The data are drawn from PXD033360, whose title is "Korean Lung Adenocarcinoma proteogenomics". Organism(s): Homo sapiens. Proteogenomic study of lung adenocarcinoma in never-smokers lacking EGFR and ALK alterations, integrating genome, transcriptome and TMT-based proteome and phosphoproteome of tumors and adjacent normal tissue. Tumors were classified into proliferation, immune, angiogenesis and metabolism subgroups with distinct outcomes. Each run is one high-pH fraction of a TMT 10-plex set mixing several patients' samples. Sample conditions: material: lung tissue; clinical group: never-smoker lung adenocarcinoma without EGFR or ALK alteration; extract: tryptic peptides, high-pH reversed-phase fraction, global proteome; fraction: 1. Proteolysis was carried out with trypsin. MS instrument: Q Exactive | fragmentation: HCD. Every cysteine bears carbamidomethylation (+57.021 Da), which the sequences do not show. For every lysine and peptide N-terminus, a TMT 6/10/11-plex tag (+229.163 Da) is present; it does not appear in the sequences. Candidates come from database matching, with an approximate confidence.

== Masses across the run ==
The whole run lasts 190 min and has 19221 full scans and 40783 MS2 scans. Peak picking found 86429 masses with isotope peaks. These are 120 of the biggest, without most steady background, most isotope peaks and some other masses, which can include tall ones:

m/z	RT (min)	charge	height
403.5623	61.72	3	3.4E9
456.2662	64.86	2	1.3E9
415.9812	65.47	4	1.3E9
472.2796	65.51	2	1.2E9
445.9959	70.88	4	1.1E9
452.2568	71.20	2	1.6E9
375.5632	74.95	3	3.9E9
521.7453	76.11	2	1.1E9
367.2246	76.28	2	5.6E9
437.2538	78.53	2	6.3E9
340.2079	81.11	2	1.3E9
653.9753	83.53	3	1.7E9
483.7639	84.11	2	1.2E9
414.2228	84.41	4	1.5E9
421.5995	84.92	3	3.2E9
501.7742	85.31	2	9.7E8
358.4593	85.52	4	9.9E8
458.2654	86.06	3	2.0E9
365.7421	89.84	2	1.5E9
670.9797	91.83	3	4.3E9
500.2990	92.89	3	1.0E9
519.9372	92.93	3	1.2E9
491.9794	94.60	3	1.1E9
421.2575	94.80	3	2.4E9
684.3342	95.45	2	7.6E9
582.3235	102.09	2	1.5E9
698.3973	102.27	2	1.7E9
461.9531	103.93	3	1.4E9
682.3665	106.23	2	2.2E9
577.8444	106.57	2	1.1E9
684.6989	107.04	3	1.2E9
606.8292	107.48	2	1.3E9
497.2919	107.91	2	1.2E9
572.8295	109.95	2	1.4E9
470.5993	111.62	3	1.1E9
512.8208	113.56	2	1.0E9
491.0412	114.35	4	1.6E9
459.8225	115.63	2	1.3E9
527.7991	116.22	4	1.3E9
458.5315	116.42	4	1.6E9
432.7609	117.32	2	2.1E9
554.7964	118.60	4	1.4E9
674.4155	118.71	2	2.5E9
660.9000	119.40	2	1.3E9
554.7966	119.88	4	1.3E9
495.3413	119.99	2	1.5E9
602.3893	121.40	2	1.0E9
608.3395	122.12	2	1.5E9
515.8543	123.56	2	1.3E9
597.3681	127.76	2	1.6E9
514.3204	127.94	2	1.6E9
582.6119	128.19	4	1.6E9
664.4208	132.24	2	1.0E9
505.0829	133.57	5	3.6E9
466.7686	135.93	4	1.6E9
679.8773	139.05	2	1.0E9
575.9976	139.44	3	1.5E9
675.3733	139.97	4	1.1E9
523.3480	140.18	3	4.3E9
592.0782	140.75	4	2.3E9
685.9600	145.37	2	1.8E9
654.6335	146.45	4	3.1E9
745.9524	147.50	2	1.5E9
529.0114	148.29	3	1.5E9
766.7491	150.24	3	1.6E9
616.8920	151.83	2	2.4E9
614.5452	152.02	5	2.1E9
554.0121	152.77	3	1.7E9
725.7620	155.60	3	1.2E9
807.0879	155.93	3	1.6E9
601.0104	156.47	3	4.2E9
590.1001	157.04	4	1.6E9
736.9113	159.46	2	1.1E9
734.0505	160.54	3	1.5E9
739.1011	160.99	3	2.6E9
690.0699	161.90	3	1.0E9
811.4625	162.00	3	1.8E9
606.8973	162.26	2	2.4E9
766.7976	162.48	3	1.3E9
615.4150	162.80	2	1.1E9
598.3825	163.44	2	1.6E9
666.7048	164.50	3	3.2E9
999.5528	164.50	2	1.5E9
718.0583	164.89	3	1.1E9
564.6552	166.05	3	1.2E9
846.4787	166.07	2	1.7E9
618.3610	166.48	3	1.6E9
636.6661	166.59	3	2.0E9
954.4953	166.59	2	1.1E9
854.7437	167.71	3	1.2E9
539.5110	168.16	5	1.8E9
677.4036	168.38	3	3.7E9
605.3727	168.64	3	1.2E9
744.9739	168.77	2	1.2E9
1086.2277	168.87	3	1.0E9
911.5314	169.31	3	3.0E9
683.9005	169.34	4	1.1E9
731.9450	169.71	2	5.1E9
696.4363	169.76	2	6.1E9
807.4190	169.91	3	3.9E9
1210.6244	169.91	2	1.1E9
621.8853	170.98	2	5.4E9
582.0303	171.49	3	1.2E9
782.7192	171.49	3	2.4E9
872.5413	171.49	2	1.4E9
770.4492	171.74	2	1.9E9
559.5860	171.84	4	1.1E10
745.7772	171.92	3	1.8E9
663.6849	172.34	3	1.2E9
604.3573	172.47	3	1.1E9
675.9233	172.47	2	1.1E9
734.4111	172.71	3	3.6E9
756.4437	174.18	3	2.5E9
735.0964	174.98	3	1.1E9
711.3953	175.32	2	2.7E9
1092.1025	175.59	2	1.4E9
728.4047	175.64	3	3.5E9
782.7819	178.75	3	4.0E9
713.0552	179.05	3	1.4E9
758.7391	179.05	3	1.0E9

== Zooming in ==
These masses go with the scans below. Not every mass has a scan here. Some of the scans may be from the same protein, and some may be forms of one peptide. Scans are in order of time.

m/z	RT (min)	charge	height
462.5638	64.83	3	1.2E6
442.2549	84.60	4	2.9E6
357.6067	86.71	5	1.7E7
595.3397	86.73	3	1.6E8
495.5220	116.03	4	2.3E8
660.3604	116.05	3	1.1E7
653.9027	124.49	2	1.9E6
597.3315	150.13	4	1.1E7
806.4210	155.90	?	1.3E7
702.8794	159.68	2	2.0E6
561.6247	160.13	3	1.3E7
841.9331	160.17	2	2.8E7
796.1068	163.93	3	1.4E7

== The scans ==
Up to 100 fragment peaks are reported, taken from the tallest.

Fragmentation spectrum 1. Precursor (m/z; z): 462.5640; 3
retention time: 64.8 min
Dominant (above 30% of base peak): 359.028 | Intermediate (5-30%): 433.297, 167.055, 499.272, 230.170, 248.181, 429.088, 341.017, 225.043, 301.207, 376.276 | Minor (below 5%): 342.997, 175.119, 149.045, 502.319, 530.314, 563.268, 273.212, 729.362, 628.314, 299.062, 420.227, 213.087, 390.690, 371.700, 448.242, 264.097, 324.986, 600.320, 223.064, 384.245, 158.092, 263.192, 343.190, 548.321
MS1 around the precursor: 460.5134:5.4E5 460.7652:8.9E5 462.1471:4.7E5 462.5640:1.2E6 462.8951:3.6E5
Candidate sequences:
1. AM(+15.99)DEM(+15.99)NGK (99%)
Peak labels:
376.28	y1+ +K
433.30	y2+ +G
301.21	b1+ +A
448.24	b2+ +M(+15.99)
563.27	b3+ +D
530.31	y3-NH3+
384.25	b2-CH4SO+
499.27	b3-CH4SO+
628.31	b4-CH4SO+
273.21	a1+
230.17	tag ion

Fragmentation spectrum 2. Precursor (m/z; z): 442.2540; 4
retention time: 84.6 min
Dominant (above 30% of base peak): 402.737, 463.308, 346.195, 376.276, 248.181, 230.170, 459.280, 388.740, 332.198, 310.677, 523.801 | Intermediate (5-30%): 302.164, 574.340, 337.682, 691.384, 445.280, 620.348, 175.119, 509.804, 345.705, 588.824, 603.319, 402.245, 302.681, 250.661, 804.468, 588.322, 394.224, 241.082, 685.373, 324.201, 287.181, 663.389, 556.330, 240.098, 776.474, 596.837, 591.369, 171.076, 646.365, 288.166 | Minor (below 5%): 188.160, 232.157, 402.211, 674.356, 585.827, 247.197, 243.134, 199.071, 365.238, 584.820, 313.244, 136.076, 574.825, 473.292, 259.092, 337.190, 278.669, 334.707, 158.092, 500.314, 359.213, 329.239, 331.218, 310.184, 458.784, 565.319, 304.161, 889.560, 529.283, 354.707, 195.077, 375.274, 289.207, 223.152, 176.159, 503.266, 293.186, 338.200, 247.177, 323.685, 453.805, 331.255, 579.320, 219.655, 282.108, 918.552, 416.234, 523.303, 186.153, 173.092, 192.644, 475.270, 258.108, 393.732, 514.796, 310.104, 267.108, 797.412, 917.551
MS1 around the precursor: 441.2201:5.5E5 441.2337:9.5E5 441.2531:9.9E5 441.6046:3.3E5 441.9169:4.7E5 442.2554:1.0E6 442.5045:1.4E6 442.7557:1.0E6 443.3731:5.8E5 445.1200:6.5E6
Candidate sequences:
1. RD(-18.01)HALLEEQSK (85%)
Peak labels:
376.28	y1+ +K
463.31	y2+ +S
232.16	y2++
591.37	y3+ +Q
620.35	b3+ +RD(-18.01)H
310.68	b3++
691.38	b4+ +A
346.20	b4++
804.47	b5+ +L
402.74	b5++
917.55	b6+ +L
459.28	b6++
523.80	b7++ +E
588.32	b8++ +E
223.15	y2-H2O++
574.34	y3-NH3+
287.18	y3-H2O++
565.32	y8-NH3++
603.32	b3-NH3+
302.16	b3-NH3++
674.36	b4-NH3+
337.19	b4-H2O++
337.68	b4-NH3++
393.73	b5-H2O++
394.22	b5-NH3++
514.80	b7-H2O++
579.32	b8-H2O++
663.39	a4+
776.47	a5+
889.56	a6+
240.10	internal-EQ-H2O
241.08	internal-EE-H2O
243.13	internal-LE
258.11	internal-EQ
259.09	internal-EE
230.17	tag ion
588.82	b8++ iso1
918.55	b6+ iso1

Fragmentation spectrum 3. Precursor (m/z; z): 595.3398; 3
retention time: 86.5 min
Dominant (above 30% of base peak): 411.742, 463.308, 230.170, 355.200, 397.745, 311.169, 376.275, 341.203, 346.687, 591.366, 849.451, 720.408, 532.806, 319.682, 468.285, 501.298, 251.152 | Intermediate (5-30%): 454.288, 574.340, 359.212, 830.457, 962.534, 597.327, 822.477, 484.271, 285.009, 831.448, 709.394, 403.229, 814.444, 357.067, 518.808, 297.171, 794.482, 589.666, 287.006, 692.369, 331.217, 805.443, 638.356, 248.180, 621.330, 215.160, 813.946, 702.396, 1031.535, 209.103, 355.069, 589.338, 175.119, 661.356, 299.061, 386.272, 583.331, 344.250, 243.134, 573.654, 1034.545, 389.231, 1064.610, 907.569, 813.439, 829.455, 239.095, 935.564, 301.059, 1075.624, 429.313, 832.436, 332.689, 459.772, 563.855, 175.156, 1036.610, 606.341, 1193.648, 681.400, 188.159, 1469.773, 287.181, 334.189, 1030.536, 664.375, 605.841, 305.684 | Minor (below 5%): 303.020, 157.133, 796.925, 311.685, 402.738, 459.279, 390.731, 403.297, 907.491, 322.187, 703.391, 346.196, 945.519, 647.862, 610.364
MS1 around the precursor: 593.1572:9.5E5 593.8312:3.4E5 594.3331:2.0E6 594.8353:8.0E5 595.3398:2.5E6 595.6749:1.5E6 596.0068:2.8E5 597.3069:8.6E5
Against scan 2, the neutral mass is about 18.01 Da heavier. Shared peaks include scan 2's y1+, y2+ and y3+. Moved by the same mass, divided by the ion's charge: that scan's b3+ to 638.36, b3++ to 319.68, b4+ to 709.39, b4++ to 355.20, b5+ to 822.48.
Candidate sequences:
1. RDHALLEEQSK (99%)
Peak labels:
376.28	y1+ +K
463.31	y2+ +S
591.37	y3+ +Q
720.41	y4+ +E
849.45	y5+ +E
962.53	y6+ +L
1075.62	y7+ +L
386.27	b1+ +R
501.30	b2+ +D
251.15	b2++
638.36	b3+ +H
319.68	b3++
709.39	b4+ +A
355.20	b4++
822.48	b5+ +L
411.74	b5++
935.56	b6+ +L
468.29	b6++
1064.61	b7+ +E
532.81	b7++
1193.65	b8+ +E
597.33	b8++
661.36	b9++ +Q
574.34	y3-NH3+
287.18	y3-H2O++
702.40	y4-H2O+
831.45	y5-H2O+
484.27	b2-NH3+
621.33	b3-NH3+
311.17	b3-NH3++
692.37	b4-NH3+
346.20	b4-H2O++
346.69	b4-NH3++
402.74	b5-H2O++
403.23	b5-NH3++
459.28	b6-H2O++
459.77	b6-NH3++
610.36	a3+
681.40	a4+
794.48	a5+
907.57	a6+
1036.61	a7+
589.34	precursor-H2O+++
589.67	precursor-NH3+++
209.10	internal-HA
243.13	internal-LE
322.19	internal-HAL
230.17	tag ion

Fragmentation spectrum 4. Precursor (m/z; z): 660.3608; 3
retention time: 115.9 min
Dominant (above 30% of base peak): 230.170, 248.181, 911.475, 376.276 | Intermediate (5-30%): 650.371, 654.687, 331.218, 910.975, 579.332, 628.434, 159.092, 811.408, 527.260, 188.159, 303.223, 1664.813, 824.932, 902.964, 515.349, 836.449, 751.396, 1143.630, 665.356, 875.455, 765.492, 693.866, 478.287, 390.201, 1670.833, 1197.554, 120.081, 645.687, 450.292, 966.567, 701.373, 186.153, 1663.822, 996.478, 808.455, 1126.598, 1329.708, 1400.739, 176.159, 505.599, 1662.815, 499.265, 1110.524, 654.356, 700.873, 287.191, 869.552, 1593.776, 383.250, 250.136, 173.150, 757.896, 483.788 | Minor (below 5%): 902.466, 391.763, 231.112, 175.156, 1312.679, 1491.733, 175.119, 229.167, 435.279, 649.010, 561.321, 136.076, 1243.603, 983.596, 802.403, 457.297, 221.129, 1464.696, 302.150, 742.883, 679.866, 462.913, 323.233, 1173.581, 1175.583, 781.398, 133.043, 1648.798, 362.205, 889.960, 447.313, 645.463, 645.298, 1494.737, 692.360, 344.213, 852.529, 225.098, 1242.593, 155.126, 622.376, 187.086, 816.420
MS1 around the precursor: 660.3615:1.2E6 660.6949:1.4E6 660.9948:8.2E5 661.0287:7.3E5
Candidate sequences:
1. TFTAWCNSHLRK (99%)
Peak labels:
376.28	y1+ +K
645.46	y3+ +LR
323.23	y3++
391.76	y4++ +H
869.55	y5+ +S
435.28	y5++
983.60	y6+ +N
1143.63	y7+ +C
1329.71	y8+ +W
665.36	y8++
1400.74	y9+ +A
700.87	y9++
751.40	y10++ +T
824.93	y11++ +F
331.22	b1+ +T
478.29	b2+ +F
579.33	b3+ +T
650.37	b4+ +A
836.45	b5+ +W
996.48	b6+ +C
1110.52	b7+ +N
1197.55	b8+ +S
802.40	b11++ +HLR
515.35	y2-NH3+
628.43	y3-NH3+
765.49	y4-NH3+
383.25	y4-NH3++
852.53	y5-NH3+
966.57	y6-NH3+
483.79	y6-NH3++
1126.60	y7-NH3+
1312.68	y8-NH3+
692.36	y9-NH3++
742.88	y10-NH3++
816.42	y11-NH3++
561.32	b3-H2O+
303.22	a1+
450.29	a2+
622.38	a4+
808.46	a5+
654.36	precursor-H2O+++
654.69	precursor-NH3+++
225.10	internal-SH
120.08	imm. F
133.04	imm. C(cam)
159.09	imm. W
230.17	tag ion
701.37	y9++ iso1

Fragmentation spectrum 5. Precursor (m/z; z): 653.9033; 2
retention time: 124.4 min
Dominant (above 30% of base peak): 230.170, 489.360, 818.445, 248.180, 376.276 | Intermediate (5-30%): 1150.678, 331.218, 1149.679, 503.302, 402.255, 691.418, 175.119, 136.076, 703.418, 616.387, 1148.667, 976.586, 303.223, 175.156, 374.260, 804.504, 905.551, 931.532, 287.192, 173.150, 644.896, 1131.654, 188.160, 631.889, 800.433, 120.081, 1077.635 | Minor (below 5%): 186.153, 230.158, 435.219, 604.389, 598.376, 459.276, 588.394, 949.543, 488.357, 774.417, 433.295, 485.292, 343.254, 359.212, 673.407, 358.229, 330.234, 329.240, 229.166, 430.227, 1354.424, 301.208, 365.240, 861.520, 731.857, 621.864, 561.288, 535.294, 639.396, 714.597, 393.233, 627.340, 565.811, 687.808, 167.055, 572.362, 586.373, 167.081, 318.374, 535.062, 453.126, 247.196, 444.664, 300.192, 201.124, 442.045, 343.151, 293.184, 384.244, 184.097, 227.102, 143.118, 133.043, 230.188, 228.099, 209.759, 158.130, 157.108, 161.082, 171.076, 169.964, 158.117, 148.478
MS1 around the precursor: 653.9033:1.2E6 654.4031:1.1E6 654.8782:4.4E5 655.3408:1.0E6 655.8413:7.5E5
Candidate sequences:
1. TATLSDIK (99%)
Peak labels:
376.28	y1+ +K
489.36	y2+ +I
604.39	y3+ +D
691.42	y4+ +S
804.50	y5+ +L
905.55	y6+ +T
976.59	y7+ +A
331.22	b1+ +T
402.26	b2+ +A
503.30	b3+ +T
616.39	b4+ +L
703.42	b5+ +S
818.45	b6+ +D
931.53	b7+ +I
586.37	y3-H2O+
673.41	y4-H2O+
384.24	b2-H2O+
485.29	b3-H2O+
598.38	b4-H2O+
800.43	b6-H2O+
303.22	a1+
374.26	a2+
588.39	a4+
644.90	precursor-H2O++
201.12	internal-LS
230.17	tag ion

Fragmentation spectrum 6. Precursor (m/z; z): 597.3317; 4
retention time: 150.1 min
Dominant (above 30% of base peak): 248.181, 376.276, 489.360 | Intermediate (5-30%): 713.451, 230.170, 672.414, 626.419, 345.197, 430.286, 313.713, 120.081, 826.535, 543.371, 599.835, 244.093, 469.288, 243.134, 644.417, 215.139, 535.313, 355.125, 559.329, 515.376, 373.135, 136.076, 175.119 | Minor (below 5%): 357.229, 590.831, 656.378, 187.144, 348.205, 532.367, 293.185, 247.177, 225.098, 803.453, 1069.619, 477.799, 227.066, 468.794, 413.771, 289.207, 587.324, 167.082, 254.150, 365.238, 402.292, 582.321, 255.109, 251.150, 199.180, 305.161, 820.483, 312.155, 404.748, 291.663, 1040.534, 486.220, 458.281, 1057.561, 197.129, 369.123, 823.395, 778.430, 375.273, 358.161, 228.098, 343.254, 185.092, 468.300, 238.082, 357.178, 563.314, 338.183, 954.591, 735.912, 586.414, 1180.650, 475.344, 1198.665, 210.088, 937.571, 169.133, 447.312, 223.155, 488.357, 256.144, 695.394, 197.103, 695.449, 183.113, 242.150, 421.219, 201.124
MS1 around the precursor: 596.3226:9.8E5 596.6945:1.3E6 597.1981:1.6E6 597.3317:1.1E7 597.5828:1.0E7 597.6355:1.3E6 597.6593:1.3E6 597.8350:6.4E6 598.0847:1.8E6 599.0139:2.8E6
Candidate sequences:
1. ISIEMNGTLEDQLSHLK (99%)
Peak labels:
376.28	y1+ +K
489.36	y2+ +L
626.42	y3+ +H
313.71	y3++
713.45	y4+ +S
357.23	y4++
826.54	y5+ +L
413.77	y5++
954.59	y6+ +Q
477.80	y6++
1069.62	y7+ +D
535.31	y7++
1198.67	y8+ +E
599.84	y8++
656.38	y9++ +L
343.25	b1+ +I
430.29	b2+ +S
543.37	b3+ +I
672.41	b4+ +E
803.45	b5+ +M
937.57	y6-NH3+
468.79	y6-H2O++
469.29	y6-NH3++
1180.65	y8-H2O+
590.83	y8-H2O++
1057.56	b8-H2O+
402.29	a2+
515.38	a3+
644.42	a4+
183.11	internal-SI-H2O
187.14	internal-TL-CO
197.10	internal-SH-CO
197.13	internal-TL-H2O
201.12	internal-SI
215.14	internal-TL
223.16	internal-HL-CO
225.10	internal-SH
242.15	internal-QL
243.13	internal-IE
244.09	internal-DQ
251.15	internal-HL
338.18	internal-LSH
355.13	internal-EDQ-H2O
357.18	internal-DQL
358.16	internal-LED
373.14	internal-EDQ
486.22	internal-LEDQ
230.17	tag ion

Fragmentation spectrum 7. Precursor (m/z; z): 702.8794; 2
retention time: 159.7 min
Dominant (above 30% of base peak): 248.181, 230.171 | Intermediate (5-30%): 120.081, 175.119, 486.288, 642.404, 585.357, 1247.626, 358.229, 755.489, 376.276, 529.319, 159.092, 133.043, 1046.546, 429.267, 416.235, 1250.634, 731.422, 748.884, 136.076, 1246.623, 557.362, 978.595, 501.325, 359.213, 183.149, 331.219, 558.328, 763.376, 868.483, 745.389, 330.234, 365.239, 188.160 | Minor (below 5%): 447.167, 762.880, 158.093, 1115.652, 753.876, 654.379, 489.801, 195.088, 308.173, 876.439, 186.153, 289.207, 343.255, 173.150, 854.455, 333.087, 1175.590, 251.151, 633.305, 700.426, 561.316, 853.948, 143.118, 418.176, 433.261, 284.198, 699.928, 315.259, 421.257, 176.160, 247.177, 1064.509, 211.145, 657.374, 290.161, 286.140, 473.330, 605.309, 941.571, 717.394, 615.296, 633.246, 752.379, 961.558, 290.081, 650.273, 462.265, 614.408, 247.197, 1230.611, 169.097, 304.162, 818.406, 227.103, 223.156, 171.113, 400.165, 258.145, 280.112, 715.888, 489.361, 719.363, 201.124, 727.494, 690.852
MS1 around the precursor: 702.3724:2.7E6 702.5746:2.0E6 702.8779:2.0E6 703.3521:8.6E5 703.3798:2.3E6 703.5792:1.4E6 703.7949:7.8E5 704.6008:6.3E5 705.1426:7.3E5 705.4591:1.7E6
Candidate sequences:
1. EGLLLWCQ(+0.98)R (99%)
Peak labels:
175.12	y1+ +R
304.16	y2+ +Q(+0.98)
650.27	y4+ +WC
876.44	y6+ +LL
1046.55	y8+ +GL
359.21	b1+ +E
416.24	b2+ +G
529.32	b3+ +L
642.40	b4+ +L
755.49	b5+ +L
941.57	b6+ +W
158.09	y1-NH3+
447.17	y3-NH3+
633.25	y4-NH3+
331.22	a1+
501.33	a3+
614.41	a4+
727.49	a5+
284.20	internal-GLL
133.04	imm. C(cam)
159.09	imm. W
230.17	tag ion

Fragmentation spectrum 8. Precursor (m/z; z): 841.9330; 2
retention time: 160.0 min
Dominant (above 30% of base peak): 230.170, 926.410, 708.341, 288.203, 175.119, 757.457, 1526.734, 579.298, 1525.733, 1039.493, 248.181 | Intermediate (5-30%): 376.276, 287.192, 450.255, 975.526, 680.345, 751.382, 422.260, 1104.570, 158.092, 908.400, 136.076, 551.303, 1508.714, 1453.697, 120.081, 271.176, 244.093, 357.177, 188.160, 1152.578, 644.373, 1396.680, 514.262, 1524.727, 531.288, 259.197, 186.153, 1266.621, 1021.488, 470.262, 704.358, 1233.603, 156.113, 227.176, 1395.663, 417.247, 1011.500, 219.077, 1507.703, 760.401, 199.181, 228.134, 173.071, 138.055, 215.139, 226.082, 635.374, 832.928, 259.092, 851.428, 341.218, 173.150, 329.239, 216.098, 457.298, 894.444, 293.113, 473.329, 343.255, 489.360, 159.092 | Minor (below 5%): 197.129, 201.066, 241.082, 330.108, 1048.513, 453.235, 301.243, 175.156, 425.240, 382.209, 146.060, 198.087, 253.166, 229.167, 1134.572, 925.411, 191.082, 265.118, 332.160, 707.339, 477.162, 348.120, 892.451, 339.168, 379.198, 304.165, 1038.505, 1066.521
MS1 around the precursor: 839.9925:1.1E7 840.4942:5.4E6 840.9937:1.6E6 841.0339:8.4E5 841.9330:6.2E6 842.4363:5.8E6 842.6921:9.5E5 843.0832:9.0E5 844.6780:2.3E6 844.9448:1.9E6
Candidate sequences:
1. GYEEW(+31.99)LLNEIR (90%)
Peak labels:
175.12	y1+ +R
288.20	y2+ +I
417.25	y3+ +E
531.29	y4+ +N
644.37	y5+ +L
757.46	y6+ +L
975.53	y7+ +W(+31.99)
1104.57	y8+ +E
1233.60	y9+ +E
1396.68	y10+ +Y
287.19	b1+ +G
450.26	b2+ +Y
579.30	b3+ +E
708.34	b4+ +E
926.41	b5+ +W(+31.99)
1039.49	b6+ +L
1152.58	b7+ +L
1266.62	b8+ +N
1395.66	b9+ +E
158.09	y1-NH3+
271.18	y2-NH3+
514.26	y4-NH3+
908.40	b5-H2O+
1021.49	b6-H2O+
1134.57	b7-H2O+
259.20	a1+
422.26	a2+
551.30	a3+
680.35	a4+
1011.50	a6+
832.93	precursor-H2O++
199.18	internal-LL-CO
216.10	internal-NE-CO
226.08	internal-NE-H2O
227.18	internal-LL
228.13	internal-LN
241.08	internal-EE-H2O
244.09	internal-NE
259.09	internal-EE
265.12	internal-YE-CO
293.11	internal-YE
304.17	internal-W(+31.99)L-CO
330.11	internal-EW(+31.99)-H2O
332.16	internal-W(+31.99)L
339.17	internal-LNE-H2O
341.22	internal-LLN
348.12	internal-EW(+31.99)
357.18	internal-LNE
470.26	internal-LLNE
477.16	internal-EEW(+31.99)
136.08	imm. Y
159.09	imm. W
230.17	tag ion

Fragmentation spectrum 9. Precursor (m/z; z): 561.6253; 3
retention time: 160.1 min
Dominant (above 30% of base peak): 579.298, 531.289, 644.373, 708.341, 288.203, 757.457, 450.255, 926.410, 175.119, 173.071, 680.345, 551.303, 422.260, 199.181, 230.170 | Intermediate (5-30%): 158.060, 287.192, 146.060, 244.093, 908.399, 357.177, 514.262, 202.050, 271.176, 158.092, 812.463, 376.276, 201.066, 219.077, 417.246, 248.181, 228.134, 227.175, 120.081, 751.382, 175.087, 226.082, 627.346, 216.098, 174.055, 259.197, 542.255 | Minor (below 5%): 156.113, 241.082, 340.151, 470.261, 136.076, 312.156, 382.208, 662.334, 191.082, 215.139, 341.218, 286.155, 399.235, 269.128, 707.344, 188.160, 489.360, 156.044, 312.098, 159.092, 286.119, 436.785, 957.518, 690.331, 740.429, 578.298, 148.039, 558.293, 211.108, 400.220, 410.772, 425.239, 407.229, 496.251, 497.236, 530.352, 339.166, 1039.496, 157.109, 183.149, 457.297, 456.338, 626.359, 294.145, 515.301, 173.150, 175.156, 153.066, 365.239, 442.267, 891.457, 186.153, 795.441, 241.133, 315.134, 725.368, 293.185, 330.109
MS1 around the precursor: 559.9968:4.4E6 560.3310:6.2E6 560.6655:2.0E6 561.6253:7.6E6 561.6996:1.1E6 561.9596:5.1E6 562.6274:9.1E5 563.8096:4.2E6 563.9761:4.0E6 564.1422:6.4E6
Same neutral mass as scan 8, at another charge and at about the same time. Shared peaks include scan 8's b5+, b6+, y1+, y2+, y3+, y4+, y5+ and y6+.
Candidate sequences:
1. GYEEW(+31.99)LLNEIR (90%)
Peak labels:
175.12	y1+ +R
288.20	y2+ +I
417.25	y3+ +E
531.29	y4+ +N
644.37	y5+ +L
757.46	y6+ +L
287.19	b1+ +G
450.26	b2+ +Y
579.30	b3+ +E
708.34	b4+ +E
926.41	b5+ +W(+31.99)
1039.50	b6+ +L
157.11	y1-H2O+
158.09	y1-NH3+
271.18	y2-NH3+
399.24	y3-H2O+
400.22	y3-NH3+
514.26	y4-NH3+
626.36	y5-H2O+
627.35	y5-NH3+
740.43	y6-NH3+
957.52	y7-H2O+
690.33	b4-H2O+
908.40	b5-H2O+
259.20	a1+
422.26	a2+
551.30	a3+
680.35	a4+
199.18	internal-LL-CO
216.10	internal-NE-CO
226.08	internal-NE-H2O
227.18	internal-LL
228.13	internal-LN
244.09	internal-NE
339.17	internal-LNE-H2O
341.22	internal-LLN
357.18	internal-LNE
470.26	internal-LLNE
136.08	imm. Y
159.09	imm. W
230.17	tag ion

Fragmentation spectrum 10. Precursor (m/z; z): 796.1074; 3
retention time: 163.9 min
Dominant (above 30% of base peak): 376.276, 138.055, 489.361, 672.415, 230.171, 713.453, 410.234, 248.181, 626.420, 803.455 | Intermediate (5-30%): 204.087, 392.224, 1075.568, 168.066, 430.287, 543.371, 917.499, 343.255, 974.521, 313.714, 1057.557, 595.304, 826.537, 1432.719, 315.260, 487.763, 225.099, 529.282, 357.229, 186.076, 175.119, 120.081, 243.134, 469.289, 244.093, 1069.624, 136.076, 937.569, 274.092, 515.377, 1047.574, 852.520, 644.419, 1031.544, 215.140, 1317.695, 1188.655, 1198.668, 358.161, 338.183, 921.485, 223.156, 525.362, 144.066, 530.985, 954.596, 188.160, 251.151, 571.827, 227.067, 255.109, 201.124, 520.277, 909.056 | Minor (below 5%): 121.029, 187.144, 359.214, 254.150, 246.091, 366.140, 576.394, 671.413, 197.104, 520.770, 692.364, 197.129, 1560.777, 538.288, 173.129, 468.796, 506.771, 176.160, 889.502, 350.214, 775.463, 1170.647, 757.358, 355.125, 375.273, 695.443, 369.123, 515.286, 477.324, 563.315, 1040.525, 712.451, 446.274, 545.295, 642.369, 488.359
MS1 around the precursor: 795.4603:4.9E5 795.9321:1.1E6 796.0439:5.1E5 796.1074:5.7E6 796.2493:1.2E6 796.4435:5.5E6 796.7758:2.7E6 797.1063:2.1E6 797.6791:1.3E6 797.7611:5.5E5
Same neutral mass as scan 6, in a different charge state, but 14 min later. Shared peaks include that scan's y3+, y3++, y4+, y4++, y5+, y6+, y7+ and y8+.
Candidate sequences:
1. ISIEMNGTLEDQLSHLK (99%)
Peak labels:
376.28	y1+ +K
489.36	y2+ +L
626.42	y3+ +H
313.71	y3++
713.45	y4+ +S
357.23	y4++
826.54	y5+ +L
954.60	y6+ +Q
1069.62	y7+ +D
1198.67	y8+ +E
343.26	b1+ +I
430.29	b2+ +S
543.37	b3+ +I
672.42	b4+ +E
803.46	b5+ +M
917.50	b6+ +N
974.52	b7+ +G
1075.57	b8+ +T
1188.66	b9+ +L
1317.70	b10+ +E
1432.72	b11+ +D
1560.78	b12+ +Q
695.44	y4-H2O+
937.57	y6-NH3+
468.80	y6-H2O++
469.29	y6-NH3++
525.36	b3-H2O+
1057.56	b8-H2O+
1170.65	b9-H2O+
315.26	a1+
515.38	a3+
644.42	a4+
775.46	a5+
889.50	a6+
1047.57	a8+
173.13	internal-SI-CO
187.14	internal-TL-CO
197.10	internal-SH-CO
197.13	internal-TL-H2O
201.12	internal-SI
215.14	internal-TL
223.16	internal-HL-CO
225.10	internal-SH
243.13	internal-IE
244.09	internal-DQ
246.09	internal-MN
251.15	internal-HL
338.18	internal-LSH
358.16	internal-LED
230.17	tag ion

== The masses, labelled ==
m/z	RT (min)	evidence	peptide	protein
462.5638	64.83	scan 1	AM(+15.99)DEM(+15.99)NGK	HNRNPR
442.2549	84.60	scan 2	RD(-18.01)HALLEEQSK	ACTN4
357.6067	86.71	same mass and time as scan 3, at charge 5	RDHALLEEQSK	ACTN4
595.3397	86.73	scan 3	RDHALLEEQSK	ACTN4
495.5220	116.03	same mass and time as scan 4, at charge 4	TFTAWCNSHLRK	ACTN4 (or a close relative)
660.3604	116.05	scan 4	TFTAWCNSHLRK	ACTN4 (or a close relative)
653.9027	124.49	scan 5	TATLSDIK	ACTN4
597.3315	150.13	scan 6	ISIEMNGTLEDQLSHLK	ACTN4
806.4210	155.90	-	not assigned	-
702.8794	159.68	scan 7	EGLLLWCQ(+0.98)R	ACTN4 (or a close relative)
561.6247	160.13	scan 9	GYEEW(+31.99)LLNEIR	ACTN4 (or a close relative)
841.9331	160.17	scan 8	GYEEW(+31.99)LLNEIR	ACTN4 (or a close relative)
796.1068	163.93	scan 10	ISIEMNGTLEDQLSHLK	ACTN4

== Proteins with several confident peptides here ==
- Scans 2, 3, 4, 5, 6, 7, 8, 9 and 10: 6 peptides of Alpha-actinin-4 (ACTN4, O43707). These scans cover residues 55-66, 167-175, 396-406, 443-450, 633-643 and 675-691 of its 911 residues. 3 of the peptides could also come from a close relative.